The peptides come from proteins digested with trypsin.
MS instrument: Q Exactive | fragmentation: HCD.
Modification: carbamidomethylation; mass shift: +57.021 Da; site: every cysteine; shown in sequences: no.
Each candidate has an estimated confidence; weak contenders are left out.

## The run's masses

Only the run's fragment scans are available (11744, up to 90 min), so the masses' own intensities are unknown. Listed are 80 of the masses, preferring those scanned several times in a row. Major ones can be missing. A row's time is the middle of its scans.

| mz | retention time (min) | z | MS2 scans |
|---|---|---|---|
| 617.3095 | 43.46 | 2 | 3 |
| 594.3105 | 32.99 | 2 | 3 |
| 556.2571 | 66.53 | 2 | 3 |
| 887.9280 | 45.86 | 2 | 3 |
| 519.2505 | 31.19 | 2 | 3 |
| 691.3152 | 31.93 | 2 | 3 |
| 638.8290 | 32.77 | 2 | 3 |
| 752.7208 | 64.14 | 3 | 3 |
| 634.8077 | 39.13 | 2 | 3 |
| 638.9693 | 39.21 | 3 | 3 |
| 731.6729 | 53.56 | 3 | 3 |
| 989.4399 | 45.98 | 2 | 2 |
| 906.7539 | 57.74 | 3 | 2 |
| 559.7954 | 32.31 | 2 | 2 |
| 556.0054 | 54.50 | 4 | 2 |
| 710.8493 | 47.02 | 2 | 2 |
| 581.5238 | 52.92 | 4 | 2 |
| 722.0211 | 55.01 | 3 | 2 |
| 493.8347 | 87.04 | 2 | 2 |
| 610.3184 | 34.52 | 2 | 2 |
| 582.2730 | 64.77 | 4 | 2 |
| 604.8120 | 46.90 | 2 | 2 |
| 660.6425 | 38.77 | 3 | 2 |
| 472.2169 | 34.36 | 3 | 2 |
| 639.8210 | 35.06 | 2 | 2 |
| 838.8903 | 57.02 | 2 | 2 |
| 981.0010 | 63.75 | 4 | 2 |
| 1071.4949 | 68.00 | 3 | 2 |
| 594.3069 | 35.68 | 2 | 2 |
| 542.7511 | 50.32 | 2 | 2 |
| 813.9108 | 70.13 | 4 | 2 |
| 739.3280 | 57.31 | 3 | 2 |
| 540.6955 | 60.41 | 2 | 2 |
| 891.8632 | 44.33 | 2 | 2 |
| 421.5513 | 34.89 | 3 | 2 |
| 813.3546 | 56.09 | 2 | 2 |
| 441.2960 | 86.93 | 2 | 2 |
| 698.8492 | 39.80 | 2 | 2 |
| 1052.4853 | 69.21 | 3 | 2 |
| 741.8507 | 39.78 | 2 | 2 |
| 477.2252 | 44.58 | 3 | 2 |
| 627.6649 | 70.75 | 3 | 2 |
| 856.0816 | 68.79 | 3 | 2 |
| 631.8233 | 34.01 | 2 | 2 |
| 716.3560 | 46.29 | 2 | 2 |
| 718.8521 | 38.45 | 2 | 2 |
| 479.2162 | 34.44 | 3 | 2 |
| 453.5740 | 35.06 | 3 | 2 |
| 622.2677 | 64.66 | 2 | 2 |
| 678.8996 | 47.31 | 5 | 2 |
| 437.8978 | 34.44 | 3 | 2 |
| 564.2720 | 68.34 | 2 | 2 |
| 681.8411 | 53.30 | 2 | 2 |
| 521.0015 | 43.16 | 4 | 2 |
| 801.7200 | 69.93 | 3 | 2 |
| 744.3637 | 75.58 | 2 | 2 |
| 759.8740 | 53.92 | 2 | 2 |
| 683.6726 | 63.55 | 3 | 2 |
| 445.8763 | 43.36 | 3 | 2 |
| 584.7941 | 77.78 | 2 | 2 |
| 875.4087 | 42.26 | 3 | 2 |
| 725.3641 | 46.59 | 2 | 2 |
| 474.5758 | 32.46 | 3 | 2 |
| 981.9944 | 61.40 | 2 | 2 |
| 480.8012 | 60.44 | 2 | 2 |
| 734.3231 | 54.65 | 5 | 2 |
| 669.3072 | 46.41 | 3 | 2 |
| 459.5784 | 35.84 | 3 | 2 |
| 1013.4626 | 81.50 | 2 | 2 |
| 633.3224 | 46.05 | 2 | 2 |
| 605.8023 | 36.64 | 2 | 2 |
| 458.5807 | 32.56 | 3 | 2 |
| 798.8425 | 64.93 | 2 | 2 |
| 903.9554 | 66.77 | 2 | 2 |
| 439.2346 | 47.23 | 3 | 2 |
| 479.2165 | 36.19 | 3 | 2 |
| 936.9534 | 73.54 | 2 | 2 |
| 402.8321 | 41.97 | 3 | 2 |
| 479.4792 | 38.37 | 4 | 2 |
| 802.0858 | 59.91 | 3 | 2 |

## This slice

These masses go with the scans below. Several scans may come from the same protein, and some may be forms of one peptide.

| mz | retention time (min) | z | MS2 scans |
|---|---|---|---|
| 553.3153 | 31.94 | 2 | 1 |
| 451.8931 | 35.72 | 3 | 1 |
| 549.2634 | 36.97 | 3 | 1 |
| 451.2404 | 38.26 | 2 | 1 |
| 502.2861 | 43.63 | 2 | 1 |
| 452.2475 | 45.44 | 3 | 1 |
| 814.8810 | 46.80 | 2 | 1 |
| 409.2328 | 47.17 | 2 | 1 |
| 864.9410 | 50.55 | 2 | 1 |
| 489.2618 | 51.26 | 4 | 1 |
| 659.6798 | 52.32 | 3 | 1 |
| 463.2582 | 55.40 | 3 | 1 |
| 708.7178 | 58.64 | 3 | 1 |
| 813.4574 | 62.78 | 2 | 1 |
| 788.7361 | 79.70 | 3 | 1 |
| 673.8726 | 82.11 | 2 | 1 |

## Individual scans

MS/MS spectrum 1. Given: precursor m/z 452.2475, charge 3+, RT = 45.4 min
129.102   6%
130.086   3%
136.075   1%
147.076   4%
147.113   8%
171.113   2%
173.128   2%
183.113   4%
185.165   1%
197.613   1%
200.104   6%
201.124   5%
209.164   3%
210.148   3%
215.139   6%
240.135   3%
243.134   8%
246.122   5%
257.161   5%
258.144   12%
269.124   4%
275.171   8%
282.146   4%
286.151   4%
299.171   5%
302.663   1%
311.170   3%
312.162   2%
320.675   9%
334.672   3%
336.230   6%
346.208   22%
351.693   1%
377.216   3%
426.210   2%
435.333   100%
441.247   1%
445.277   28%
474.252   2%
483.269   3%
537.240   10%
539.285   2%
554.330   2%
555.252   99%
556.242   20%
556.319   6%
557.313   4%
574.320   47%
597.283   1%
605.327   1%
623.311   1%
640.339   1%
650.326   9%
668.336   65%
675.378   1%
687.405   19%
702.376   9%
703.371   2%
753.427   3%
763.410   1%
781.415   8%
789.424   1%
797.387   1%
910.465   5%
First choice: ERGPDILEVAQK
Confidence in the match: 99%
Fragment ions:
* 129.102 = y1-H2O+
* 130.086 = y1-NH3+
* 147.113 = y1+
* 171.113 = VA internal
* 200.104 = AQ internal
* 215.139 = LE-CO internal
* 243.134 = LE internal
* 257.161 = y2-H2O+
* 258.144 = y2-NH3+
* 269.124 = b2-NH3+
* 275.171 = y2+
* 286.151 = b2+
* 299.171 = VAQ internal
* 334.672 = b6++
* 346.208 = y3+
* 426.210 = RGPD internal
* 445.277 = y4+
* 537.240 = b5-H2O+
* 555.252 = b5+
* 574.320 = y5+
* 640.339 = a6+
* 650.326 = b6-H2O+
* 668.336 = b6+
* 687.405 = y6+
* 753.427 = a7+
* 763.410 = b7-H2O+
* 781.415 = b7+
* 910.465 = b8+

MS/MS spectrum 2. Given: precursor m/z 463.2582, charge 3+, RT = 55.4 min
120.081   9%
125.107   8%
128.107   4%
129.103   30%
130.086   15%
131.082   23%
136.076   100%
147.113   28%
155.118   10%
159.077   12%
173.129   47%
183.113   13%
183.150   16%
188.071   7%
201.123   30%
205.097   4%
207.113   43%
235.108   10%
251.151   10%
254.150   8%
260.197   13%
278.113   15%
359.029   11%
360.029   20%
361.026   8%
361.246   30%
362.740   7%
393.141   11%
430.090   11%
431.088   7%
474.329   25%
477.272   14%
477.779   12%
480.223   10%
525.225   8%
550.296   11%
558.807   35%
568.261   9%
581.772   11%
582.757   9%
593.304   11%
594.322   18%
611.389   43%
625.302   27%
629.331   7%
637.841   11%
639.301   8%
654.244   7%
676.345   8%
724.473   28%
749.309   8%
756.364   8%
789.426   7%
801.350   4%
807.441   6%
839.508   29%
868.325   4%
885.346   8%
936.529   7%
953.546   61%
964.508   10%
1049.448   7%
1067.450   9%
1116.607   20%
First choice: LSAYNDLHLTLK
Confidence in the match: 99%
Fragment ions:
* 129.103 = y1-H2O+
* 130.086 = y1-NH3+
* 131.082 = SA-CO internal
* 136.076 = imm. Y
* 147.113 = y1+
* 159.077 = SA internal
* 173.129 = a2+
* 183.113 = b2-H2O+
* 201.123 = b2+
* 207.113 = AY-CO internal
* 235.108 = AY internal
* 251.151 = LH internal
* 254.150 = b3-H2O+
* 260.197 = y2+
* 278.113 = YN internal
* 361.246 = y3+
* 362.740 = y6++
* 393.141 = YND internal
* 474.329 = y4+
* 477.272 = y8++
* 480.223 = NDLH internal
* 550.296 = y9-NH3++
* 558.807 = y9++
* 594.322 = y10++
* 611.389 = y5+
* 629.331 = y11-NH3++
* 637.841 = y11++
* 724.473 = y6+
* 953.546 = y8+
* 1116.607 = y9+

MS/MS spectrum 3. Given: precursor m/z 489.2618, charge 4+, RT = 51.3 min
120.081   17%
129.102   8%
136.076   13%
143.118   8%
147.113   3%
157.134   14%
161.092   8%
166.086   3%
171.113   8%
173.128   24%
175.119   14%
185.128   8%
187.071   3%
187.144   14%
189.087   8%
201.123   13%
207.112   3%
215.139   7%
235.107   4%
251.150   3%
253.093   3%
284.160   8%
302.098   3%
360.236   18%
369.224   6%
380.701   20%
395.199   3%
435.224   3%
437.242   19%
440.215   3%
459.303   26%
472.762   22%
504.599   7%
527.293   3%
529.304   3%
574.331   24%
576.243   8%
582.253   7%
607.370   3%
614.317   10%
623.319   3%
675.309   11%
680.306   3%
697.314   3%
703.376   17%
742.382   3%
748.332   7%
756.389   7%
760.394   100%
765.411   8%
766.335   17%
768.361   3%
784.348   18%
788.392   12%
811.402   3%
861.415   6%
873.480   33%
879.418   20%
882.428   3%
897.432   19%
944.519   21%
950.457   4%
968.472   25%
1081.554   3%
First choice: ISIEHDTTIALGEDVGKR
Confidence in the match: 99%
Fragment ions:
* 143.118 = LG-CO internal
* 157.134 = IA-CO internal
* 171.113 = LG internal
* 173.128 = a2+
* 175.119 = y1+
* 185.128 = IA internal
* 187.071 = GE internal
* 187.144 = TI-CO internal
* 201.123 = b2+
* 215.139 = TI internal
* 253.093 = HD internal
* 302.098 = GED internal
* 360.236 = y3+
* 380.701 = y7++
* 437.242 = y8++
* 440.215 = b8-H2O++
* 459.303 = y4+
* 472.762 = y9++
* 504.599 = y14+++
* 529.304 = y10++
* 574.331 = y5+
* 614.317 = y17+++
* 703.376 = y6+
* 742.382 = y7-H2O+
* 756.389 = y14++
* 760.394 = y7+
* 873.480 = y8+
* 879.418 = b8-H2O+
* 897.432 = b8+
* 944.519 = y9+
* 1081.554 = b10+

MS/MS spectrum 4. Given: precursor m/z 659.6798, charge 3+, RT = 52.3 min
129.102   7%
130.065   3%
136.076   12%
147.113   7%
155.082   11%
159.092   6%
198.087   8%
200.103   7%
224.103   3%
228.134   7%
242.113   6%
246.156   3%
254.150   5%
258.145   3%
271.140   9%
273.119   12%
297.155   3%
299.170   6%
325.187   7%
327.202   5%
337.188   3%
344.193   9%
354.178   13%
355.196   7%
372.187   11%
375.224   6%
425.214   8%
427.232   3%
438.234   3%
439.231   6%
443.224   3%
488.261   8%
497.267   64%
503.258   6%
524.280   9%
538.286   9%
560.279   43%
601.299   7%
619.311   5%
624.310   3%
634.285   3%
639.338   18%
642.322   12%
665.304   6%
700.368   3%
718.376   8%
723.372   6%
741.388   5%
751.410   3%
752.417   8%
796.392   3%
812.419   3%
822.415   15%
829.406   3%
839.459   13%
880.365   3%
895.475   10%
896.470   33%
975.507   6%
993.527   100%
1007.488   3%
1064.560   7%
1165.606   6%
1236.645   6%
First choice: GSAGVAQAVATAPGSITYVEK
Confidence in the match: 99%
Fragment ions:
* 129.102 = y1-H2O+
* 136.076 = imm. Y
* 147.113 = y1+
* 155.082 = PG internal
* 198.087 = b3-H2O+
* 200.103 = AQ internal
* 224.103 = PGS-H2O internal
* 228.134 = AGV internal
* 242.113 = PGS internal
* 258.145 = y2-H2O+
* 271.140 = AQA internal
* 273.119 = b4+
* 299.170 = VAQ internal
* 344.193 = a5+
* 354.178 = b5-H2O+
* 355.196 = PGSI internal
* 372.187 = b5+
* 375.224 = y3+
* 425.214 = b6-H2O+
* 443.224 = b6+
* 488.261 = y9-H2O++
* 497.267 = y9++
* 538.286 = y4+
* 619.311 = PGSITY internal
* 624.310 = b8-H2O+
* 639.338 = y5+
* 642.322 = b8+
* 723.372 = b9-H2O+
* 741.388 = b9+
* 752.417 = y6+
* 812.419 = b10+
* 822.415 = y7-NH3+
* 839.459 = y7+
* 896.470 = y8+
* 975.507 = y9-H2O+
* 993.527 = y9+
* 1064.560 = y10+
* 1165.606 = y11+
* 1236.645 = y12+

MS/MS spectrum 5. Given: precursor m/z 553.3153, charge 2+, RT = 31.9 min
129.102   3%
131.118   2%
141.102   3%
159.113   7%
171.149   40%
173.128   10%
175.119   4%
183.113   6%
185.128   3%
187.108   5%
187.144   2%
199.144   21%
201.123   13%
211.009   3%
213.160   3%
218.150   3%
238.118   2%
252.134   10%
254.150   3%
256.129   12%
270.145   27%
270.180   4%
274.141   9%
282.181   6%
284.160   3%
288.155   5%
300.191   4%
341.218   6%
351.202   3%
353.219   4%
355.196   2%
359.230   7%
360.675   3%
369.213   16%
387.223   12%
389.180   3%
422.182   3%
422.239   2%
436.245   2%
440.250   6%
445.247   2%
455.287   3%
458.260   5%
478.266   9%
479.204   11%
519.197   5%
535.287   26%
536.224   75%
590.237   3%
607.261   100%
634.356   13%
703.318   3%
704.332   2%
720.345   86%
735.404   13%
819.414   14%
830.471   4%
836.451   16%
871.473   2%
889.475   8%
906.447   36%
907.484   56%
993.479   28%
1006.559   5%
First choice: VVATTVGPYAK
Confidence in the match: 99%
Fragment ions:
* 129.102 = y1-H2O+
* 171.149 = a2+
* 199.144 = b2+
* 201.123 = y2-NH3+
* 218.150 = y2+
* 254.150 = VGP internal
* 256.129 = ATT-H2O internal
* 270.180 = b3+
* 274.141 = ATT internal
* 353.219 = b4-H2O+
* 355.196 = TVGP internal
* 389.180 = GPYA internal
* 445.247 = y9-H2O++
* 478.266 = y4+
* 535.287 = y5+
* 634.356 = y6+
* 735.404 = y7+
* 836.451 = y8+
* 889.475 = y9-H2O+
* 907.484 = y9+
* 1006.559 = y10+
Apparently also in the isolation window: ISSVLAGGSCR [z=2] - y1+ 175.119, b3+ 288.155, b4+ 387.223, y3+ 422.182, y4+ 479.204, y5+ 536.224, y6+ 607.261, y7+ 720.345, y8+ 819.414, y9+ 906.447, y10+ 993.479

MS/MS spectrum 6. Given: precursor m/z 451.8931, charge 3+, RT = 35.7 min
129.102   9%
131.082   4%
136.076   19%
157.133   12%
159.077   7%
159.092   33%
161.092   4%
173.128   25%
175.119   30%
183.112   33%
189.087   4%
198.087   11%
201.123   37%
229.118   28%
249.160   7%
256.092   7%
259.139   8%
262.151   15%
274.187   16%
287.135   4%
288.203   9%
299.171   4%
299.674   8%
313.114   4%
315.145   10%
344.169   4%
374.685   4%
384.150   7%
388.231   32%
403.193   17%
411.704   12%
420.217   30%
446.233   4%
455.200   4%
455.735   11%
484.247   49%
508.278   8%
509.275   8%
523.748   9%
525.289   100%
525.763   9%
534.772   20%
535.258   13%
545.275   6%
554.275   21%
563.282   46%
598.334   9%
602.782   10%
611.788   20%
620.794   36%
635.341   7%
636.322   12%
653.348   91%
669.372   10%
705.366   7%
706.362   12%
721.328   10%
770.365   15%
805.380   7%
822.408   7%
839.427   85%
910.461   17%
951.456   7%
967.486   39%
First choice: LDGTGAWQHNVR
Confidence in the match: 99%
Fragment ions:
* 131.082 = GT-CO internal
* 159.077 = GT internal
* 159.092 = imm. W
* 175.119 = y1+
* 201.123 = a2+
* 229.118 = b2+
* 274.187 = y2+
* 287.135 = GTGA internal
* 315.145 = WQ internal
* 388.231 = y3+
* 411.704 = y6-NH3++
* 420.217 = y6++
* 455.735 = y7++
* 484.247 = y8++
* 525.289 = y4+
* 525.763 = y9-H2O++
* 534.772 = y9++
* 554.275 = y10-H2O++
* 563.282 = y10++
* 611.788 = y11-H2O++
* 620.794 = y11++
* 636.322 = y5-NH3+
* 653.348 = y5+
* 822.408 = y6-NH3+
* 839.427 = y6+
* 910.461 = y7+
* 967.486 = y8+

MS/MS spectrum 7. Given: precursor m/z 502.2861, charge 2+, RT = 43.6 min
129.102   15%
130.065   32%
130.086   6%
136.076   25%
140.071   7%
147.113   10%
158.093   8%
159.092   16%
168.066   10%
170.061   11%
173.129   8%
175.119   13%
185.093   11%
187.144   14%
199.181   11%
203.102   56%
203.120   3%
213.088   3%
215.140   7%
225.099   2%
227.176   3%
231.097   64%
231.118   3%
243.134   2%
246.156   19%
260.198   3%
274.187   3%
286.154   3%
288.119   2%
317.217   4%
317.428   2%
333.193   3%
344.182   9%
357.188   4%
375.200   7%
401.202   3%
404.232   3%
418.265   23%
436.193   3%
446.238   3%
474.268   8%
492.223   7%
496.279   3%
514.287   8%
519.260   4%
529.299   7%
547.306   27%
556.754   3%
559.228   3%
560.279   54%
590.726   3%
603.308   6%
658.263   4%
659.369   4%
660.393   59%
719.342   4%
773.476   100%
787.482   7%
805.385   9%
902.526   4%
First choice: TEILETGIK
Confidence in the match: 99%
Fragment ions:
* 129.102 = y1-H2O+
* 130.086 = y1-NH3+
* 147.113 = y1+
* 199.181 = IL-CO internal
* 203.102 = a2+
* 213.088 = b2-H2O+
* 215.140 = EI-CO internal
* 227.176 = IL internal
* 231.097 = b2+
* 243.134 = EI internal
* 260.198 = y2+
* 288.119 = ETG internal
* 317.217 = y3+
* 344.182 = b3+
* 401.202 = LETG internal
* 418.265 = y4+
* 529.299 = y5-H2O+
* 547.306 = y5+
* 660.393 = y6+
* 773.476 = y7+
* 902.526 = y8+

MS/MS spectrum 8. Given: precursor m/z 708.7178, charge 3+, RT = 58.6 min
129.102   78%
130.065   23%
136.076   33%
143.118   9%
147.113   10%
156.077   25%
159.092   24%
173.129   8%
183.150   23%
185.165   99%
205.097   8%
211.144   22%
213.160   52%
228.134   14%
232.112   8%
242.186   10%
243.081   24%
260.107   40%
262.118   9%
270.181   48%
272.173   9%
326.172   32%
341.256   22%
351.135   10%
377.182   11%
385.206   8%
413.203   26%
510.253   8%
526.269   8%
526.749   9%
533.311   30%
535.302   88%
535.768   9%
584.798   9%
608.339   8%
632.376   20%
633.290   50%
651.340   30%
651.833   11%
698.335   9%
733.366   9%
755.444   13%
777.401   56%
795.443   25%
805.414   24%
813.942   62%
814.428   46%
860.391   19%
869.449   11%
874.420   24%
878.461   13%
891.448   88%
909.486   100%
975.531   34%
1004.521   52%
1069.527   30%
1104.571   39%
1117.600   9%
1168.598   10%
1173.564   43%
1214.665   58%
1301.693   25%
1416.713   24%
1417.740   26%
First choice: IVGVEPIDSPILNGGQPGPHK
Confidence in the match: 99%
Fragment ions:
* 129.102 = y1-H2O+
* 147.113 = y1+
* 183.150 = PI-CO internal
* 185.165 = a2+
* 211.144 = PI internal
* 213.160 = b2+
* 228.134 = LN internal
* 242.186 = a3+
* 270.181 = b3+
* 326.172 = VEP internal
* 385.206 = VGVE internal
* 413.203 = PIDS internal
* 510.253 = PIDSP internal
* 535.302 = y5+
* 651.340 = y13++
* 777.401 = y8+
* 805.414 = y16-NH3++
* 813.942 = y16++
* 869.449 = y17-H2O++
* 874.420 = y9-NH3+
* 878.461 = y17++
* 891.448 = y9+
* 1004.521 = y10+
* 1117.600 = y11+
* 1214.665 = y12+
* 1301.693 = y13+
* 1416.713 = y14+

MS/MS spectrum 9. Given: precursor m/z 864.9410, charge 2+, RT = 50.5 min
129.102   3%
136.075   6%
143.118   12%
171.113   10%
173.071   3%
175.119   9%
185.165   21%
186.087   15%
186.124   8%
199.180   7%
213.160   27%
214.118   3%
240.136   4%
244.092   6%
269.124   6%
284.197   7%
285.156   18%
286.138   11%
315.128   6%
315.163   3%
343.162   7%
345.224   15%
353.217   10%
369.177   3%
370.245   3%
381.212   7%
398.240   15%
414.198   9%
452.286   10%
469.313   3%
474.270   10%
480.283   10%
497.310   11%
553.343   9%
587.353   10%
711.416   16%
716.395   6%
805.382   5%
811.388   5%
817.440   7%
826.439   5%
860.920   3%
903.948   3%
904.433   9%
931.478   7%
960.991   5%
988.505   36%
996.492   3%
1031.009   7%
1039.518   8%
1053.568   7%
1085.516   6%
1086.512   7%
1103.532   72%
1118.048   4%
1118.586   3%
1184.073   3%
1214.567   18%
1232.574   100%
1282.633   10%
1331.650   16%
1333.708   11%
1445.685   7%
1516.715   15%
First choice: LVANVEN[Deamidated]GNTELEGLR
Confidence in the match: 99%
Fragment ions:
* 143.118 = VA-CO internal
* 171.113 = VA internal
* 175.119 = y1+
* 185.165 = a2+
* 186.087 = AN internal
* 186.124 = NV-CO internal
* 213.160 = b2+
* 214.118 = NV internal
* 284.197 = b3+
* 285.156 = VAN internal
* 343.162 = NVE internal
* 345.224 = y3+
* 370.245 = a4+
* 381.212 = b4-NH3+
* 398.240 = b4+
* 414.198 = ANVE internal
* 469.313 = a5+
* 474.270 = y4+
* 480.283 = b5-NH3+
* 497.310 = b5+
* 587.353 = y5+
* 716.395 = y6+
* 817.440 = y7+
* 931.478 = y8+
* 988.505 = y9+
* 1085.516 = y10-H2O+
* 1086.512 = y10-NH3+
* 1103.532 = y10+
* 1214.567 = y11-H2O+
* 1232.574 = y11+
* 1331.650 = y12+
* 1445.685 = y13+
* 1516.715 = y14+

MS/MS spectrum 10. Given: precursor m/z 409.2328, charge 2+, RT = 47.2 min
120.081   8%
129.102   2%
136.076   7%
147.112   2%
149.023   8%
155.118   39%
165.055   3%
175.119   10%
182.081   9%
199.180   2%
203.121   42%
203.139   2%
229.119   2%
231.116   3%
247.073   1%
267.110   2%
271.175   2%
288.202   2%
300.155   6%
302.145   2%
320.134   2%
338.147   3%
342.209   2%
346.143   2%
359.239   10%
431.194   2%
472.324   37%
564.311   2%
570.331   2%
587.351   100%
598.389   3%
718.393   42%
First choice: VMDLAIR
Confidence in the match: 99%
Fragment ions:
* 175.119 = y1+
* 203.121 = a2+
* 229.119 = DL internal
* 231.116 = b2+
* 247.073 = MD internal
* 271.175 = y2-NH3+
* 288.202 = y2+
* 300.155 = DLA internal
* 342.209 = y3-NH3+
* 346.143 = b3+
* 359.239 = y3+
* 431.194 = MDLA internal
* 472.324 = y4+
* 587.351 = y5+
* 718.393 = y6+

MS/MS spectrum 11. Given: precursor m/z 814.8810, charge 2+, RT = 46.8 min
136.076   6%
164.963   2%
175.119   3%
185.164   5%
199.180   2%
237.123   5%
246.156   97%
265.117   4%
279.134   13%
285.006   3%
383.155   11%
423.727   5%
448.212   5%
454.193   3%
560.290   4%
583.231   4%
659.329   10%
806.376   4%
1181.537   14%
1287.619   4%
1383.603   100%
First choice: [Gln->pyro-Glu]-QAEAAEAERLESDAR
Confidence in the match: 99%
Fragment ions:
* 175.119 = y1+
* 246.156 = y2+
* 383.155 = b4+
* 423.727 = y7++
* 448.212 = y4+
* 454.193 = b5+
* 583.231 = b6+
* 659.329 = y12++
* 806.376 = p-NH3++
* 1181.537 = b11+
* 1383.603 = b13+

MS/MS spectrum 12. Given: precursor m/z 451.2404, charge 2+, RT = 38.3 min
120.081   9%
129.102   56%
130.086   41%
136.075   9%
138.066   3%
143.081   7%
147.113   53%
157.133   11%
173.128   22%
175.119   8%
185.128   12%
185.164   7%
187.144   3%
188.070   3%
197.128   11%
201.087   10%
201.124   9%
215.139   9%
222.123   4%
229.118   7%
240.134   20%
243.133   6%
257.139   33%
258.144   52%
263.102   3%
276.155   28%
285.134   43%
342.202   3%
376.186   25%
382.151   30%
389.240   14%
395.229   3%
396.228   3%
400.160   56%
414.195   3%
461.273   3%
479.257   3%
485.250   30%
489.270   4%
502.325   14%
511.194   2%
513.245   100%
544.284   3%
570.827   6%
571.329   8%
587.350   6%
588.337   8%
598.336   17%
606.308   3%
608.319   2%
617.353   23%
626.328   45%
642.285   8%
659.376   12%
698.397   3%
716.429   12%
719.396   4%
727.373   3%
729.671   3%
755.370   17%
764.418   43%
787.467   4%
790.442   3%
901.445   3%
First choice: HFDIIEK
Confidence in the match: 99%
Fragment ions:
* 120.081 = imm. F
* 129.102 = y1-H2O+
* 130.086 = y1-NH3+
* 147.113 = y1+
* 201.124 = DI-CO internal
* 215.139 = IE-CO internal
* 229.118 = DI internal
* 243.133 = IE internal
* 257.139 = a2+
* 258.144 = y2-H2O+
* 263.102 = FD internal
* 276.155 = y2+
* 285.134 = b2+
* 342.202 = DII internal
* 376.186 = FDI internal
* 382.151 = b3-H2O+
* 389.240 = y3+
* 400.160 = b3+
* 485.250 = a4+
* 489.270 = FDII internal
* 502.325 = y4+
* 513.245 = b4+
* 598.336 = a5+
* 608.319 = b5-H2O+
* 617.353 = y5+
* 626.328 = b5+
* 727.373 = a6+
* 755.370 = b6+
* 764.418 = y6+

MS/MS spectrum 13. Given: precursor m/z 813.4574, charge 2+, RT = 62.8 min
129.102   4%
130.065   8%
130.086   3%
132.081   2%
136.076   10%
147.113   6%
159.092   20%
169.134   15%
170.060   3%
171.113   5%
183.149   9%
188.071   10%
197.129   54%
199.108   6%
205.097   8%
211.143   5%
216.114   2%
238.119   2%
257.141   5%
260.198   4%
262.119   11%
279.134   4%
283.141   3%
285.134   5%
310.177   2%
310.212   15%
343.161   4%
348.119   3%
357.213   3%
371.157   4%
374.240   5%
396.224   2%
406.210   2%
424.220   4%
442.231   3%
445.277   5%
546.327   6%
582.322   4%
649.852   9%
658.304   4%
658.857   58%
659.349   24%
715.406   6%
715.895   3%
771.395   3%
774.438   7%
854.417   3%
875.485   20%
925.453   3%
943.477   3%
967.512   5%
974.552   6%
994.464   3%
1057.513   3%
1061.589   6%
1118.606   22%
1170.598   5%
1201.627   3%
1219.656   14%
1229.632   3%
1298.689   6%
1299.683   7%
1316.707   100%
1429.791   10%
First choice: VPIPTGSVTDLTANLK
Confidence in the match: 99%
Fragment ions:
* 129.102 = y1-H2O+
* 130.086 = y1-NH3+
* 147.113 = y1+
* 169.134 = a2+
* 171.113 = PT-CO internal
* 183.149 = PI-CO internal
* 197.129 = b2+
* 199.108 = PT internal
* 211.143 = PI internal
* 260.198 = y2+
* 310.212 = b3+
* 343.161 = PTGS internal
* 357.213 = y3-NH3+
* 374.240 = y3+
* 442.231 = PTGSV internal
* 445.277 = y4+
* 546.327 = y5+
* 649.852 = y13-H2O++
* 658.857 = y13++
* 715.406 = y14++
* 774.438 = y7+
* 875.485 = y8+
* 967.512 = b10+
* 974.552 = y9+
* 1061.589 = y10+
* 1118.606 = y11+
* 1219.656 = y12+
* 1298.689 = y13-H2O+
* 1299.683 = y13-NH3+
* 1316.707 = y13+
* 1429.791 = y14+

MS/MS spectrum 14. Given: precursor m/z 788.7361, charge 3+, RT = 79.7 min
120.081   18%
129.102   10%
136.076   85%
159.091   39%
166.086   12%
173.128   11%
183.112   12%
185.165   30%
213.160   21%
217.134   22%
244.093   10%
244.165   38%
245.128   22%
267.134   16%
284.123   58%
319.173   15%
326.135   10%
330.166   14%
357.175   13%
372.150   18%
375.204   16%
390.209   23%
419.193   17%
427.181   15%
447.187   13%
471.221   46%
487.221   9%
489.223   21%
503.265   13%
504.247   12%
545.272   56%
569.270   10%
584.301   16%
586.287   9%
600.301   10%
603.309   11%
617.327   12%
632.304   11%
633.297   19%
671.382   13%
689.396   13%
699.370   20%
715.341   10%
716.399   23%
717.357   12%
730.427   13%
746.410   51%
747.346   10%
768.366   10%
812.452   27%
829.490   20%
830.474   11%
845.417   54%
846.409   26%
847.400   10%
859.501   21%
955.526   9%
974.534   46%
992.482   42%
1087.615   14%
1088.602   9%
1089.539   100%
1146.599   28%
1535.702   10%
First choice: VLFNELLPADYPFVNEQMPK
Confidence in the match: 99%
Fragment ions:
* 120.081 = imm. F
* 129.102 = y1-H2O+
* 136.076 = imm. Y
* 185.165 = a2+
* 213.160 = b2+
* 217.134 = PF-CO internal
* 244.093 = NE internal
* 244.165 = y2+
* 245.128 = PF internal
* 284.123 = PAD internal
* 357.175 = NEL internal
* 372.150 = NEQ internal
* 375.204 = y3+
* 447.187 = PADY internal
* 471.221 = VNEQ internal
* 503.265 = y4+
* 504.247 = LFNE internal
* 545.272 = y9++
* 586.287 = b5-NH3+
* 603.309 = b5+
* 632.304 = y5+
* 699.370 = b6-NH3+
* 715.341 = PFVNEQ internal
* 716.399 = b6+
* 768.366 = y13++
* 812.452 = b7-NH3+
* 829.490 = b7+
* 845.417 = y7+
* 992.482 = y8+
* 1089.539 = y9+
* 1535.702 = y13+

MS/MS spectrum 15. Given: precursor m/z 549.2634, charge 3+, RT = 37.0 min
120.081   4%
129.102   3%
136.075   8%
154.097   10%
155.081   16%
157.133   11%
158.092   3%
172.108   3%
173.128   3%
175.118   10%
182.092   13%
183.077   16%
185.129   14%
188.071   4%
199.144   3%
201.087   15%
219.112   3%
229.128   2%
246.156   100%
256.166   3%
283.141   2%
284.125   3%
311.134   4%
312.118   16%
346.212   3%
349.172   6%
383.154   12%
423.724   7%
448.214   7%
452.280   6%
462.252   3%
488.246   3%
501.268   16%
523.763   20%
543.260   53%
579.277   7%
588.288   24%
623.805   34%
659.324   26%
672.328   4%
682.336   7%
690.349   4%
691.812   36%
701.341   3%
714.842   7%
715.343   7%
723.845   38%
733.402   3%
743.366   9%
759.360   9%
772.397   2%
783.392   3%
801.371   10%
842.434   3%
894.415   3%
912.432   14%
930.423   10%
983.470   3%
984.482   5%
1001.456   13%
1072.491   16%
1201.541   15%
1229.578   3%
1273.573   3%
Compared with scan 11, this peptide measures about 17.02 Da heavier. Recurring here: that scan's y1+, y2+, y4+, y7++ and y12++.
First choice: QAEAAEAERLESDAR
Confidence in the match: 99%
Fragment ions:
* 158.092 = y1-NH3+
* 172.108 = a2+
* 175.118 = y1+
* 182.092 = b2-H2O+
* 183.077 = b2-NH3+
* 201.087 = AE internal
* 229.128 = y2-NH3+
* 246.156 = y2+
* 311.134 = b3-H2O+
* 312.118 = b3-NH3+
* 383.154 = b4-NH3+
* 423.724 = y7++
* 448.214 = y4+
* 488.246 = y8++
* 523.763 = y9++
* 543.260 = p-H2O+++
* 579.277 = y10-H2O++
* 588.288 = y10++
* 623.805 = y11++
* 659.324 = y12++
* 672.328 = y6-H2O+
* 690.349 = y6+
* 691.812 = b13-H2O++
* 714.842 = y13-H2O++
* 715.343 = y13-H2O++ 13C
* 723.845 = y13++
* 759.360 = y14++
* 1229.578 = y11-NH3+

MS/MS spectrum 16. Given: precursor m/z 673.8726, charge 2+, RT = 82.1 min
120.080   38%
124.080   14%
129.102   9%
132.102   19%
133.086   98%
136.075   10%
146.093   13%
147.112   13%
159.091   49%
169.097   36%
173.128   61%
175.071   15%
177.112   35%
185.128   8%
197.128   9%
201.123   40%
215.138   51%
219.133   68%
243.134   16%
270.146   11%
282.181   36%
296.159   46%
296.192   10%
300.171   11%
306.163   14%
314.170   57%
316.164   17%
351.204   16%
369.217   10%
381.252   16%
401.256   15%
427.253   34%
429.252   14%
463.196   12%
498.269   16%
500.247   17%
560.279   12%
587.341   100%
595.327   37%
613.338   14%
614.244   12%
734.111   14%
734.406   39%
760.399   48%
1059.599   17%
First choice: EIALWFPALSSI
Confidence in the match: 99%
Fragment ions:
* 120.080 = imm. F
* 132.102 = y1+
* 159.091 = imm. W
* 169.097 = PA internal
* 175.071 = SS internal
* 185.128 = IA internal
* 201.123 = y2-H2O+
* 215.138 = a2+
* 219.133 = y2+
* 243.134 = b2+
* 282.181 = PAL internal
* 296.159 = b3-H2O+
* 300.171 = LW internal
* 306.163 = y3+
* 314.170 = b3+
* 316.164 = FPA internal
* 427.253 = b4+
* 587.341 = y6+
* 595.327 = b5-H2O+
* 613.338 = b5+
* 734.406 = y7+
* 760.399 = b6+

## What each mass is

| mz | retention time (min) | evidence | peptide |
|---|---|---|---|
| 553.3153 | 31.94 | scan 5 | VVATTVGPYAK |
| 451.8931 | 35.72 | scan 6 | LDGTGAWQHNVR |
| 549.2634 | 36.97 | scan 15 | QAEAAEAERLESDAR |
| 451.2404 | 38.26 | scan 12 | HFDIIEK |
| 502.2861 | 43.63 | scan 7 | TEILETGIK |
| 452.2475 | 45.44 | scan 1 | ERGPDILEVAQK |
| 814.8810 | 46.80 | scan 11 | [Gln->pyro-Glu]-QAEAAEAERLESDAR |
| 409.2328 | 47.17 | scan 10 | VMDLAIR |
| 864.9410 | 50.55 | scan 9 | LVANVEN[Deamidated]GNTELEGLR |
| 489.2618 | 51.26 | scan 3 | ISIEHDTTIALGEDVGKR |
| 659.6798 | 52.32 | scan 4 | GSAGVAQAVATAPGSITYVEK |
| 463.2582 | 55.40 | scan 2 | LSAYNDLHLTLK |
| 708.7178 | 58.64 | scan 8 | IVGVEPIDSPILNGGQPGPHK |
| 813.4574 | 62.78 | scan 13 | VPIPTGSVTDLTANLK |
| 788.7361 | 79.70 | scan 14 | VLFNELLPADYPFVNEQMPK |
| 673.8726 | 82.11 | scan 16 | EIALWFPALSSI |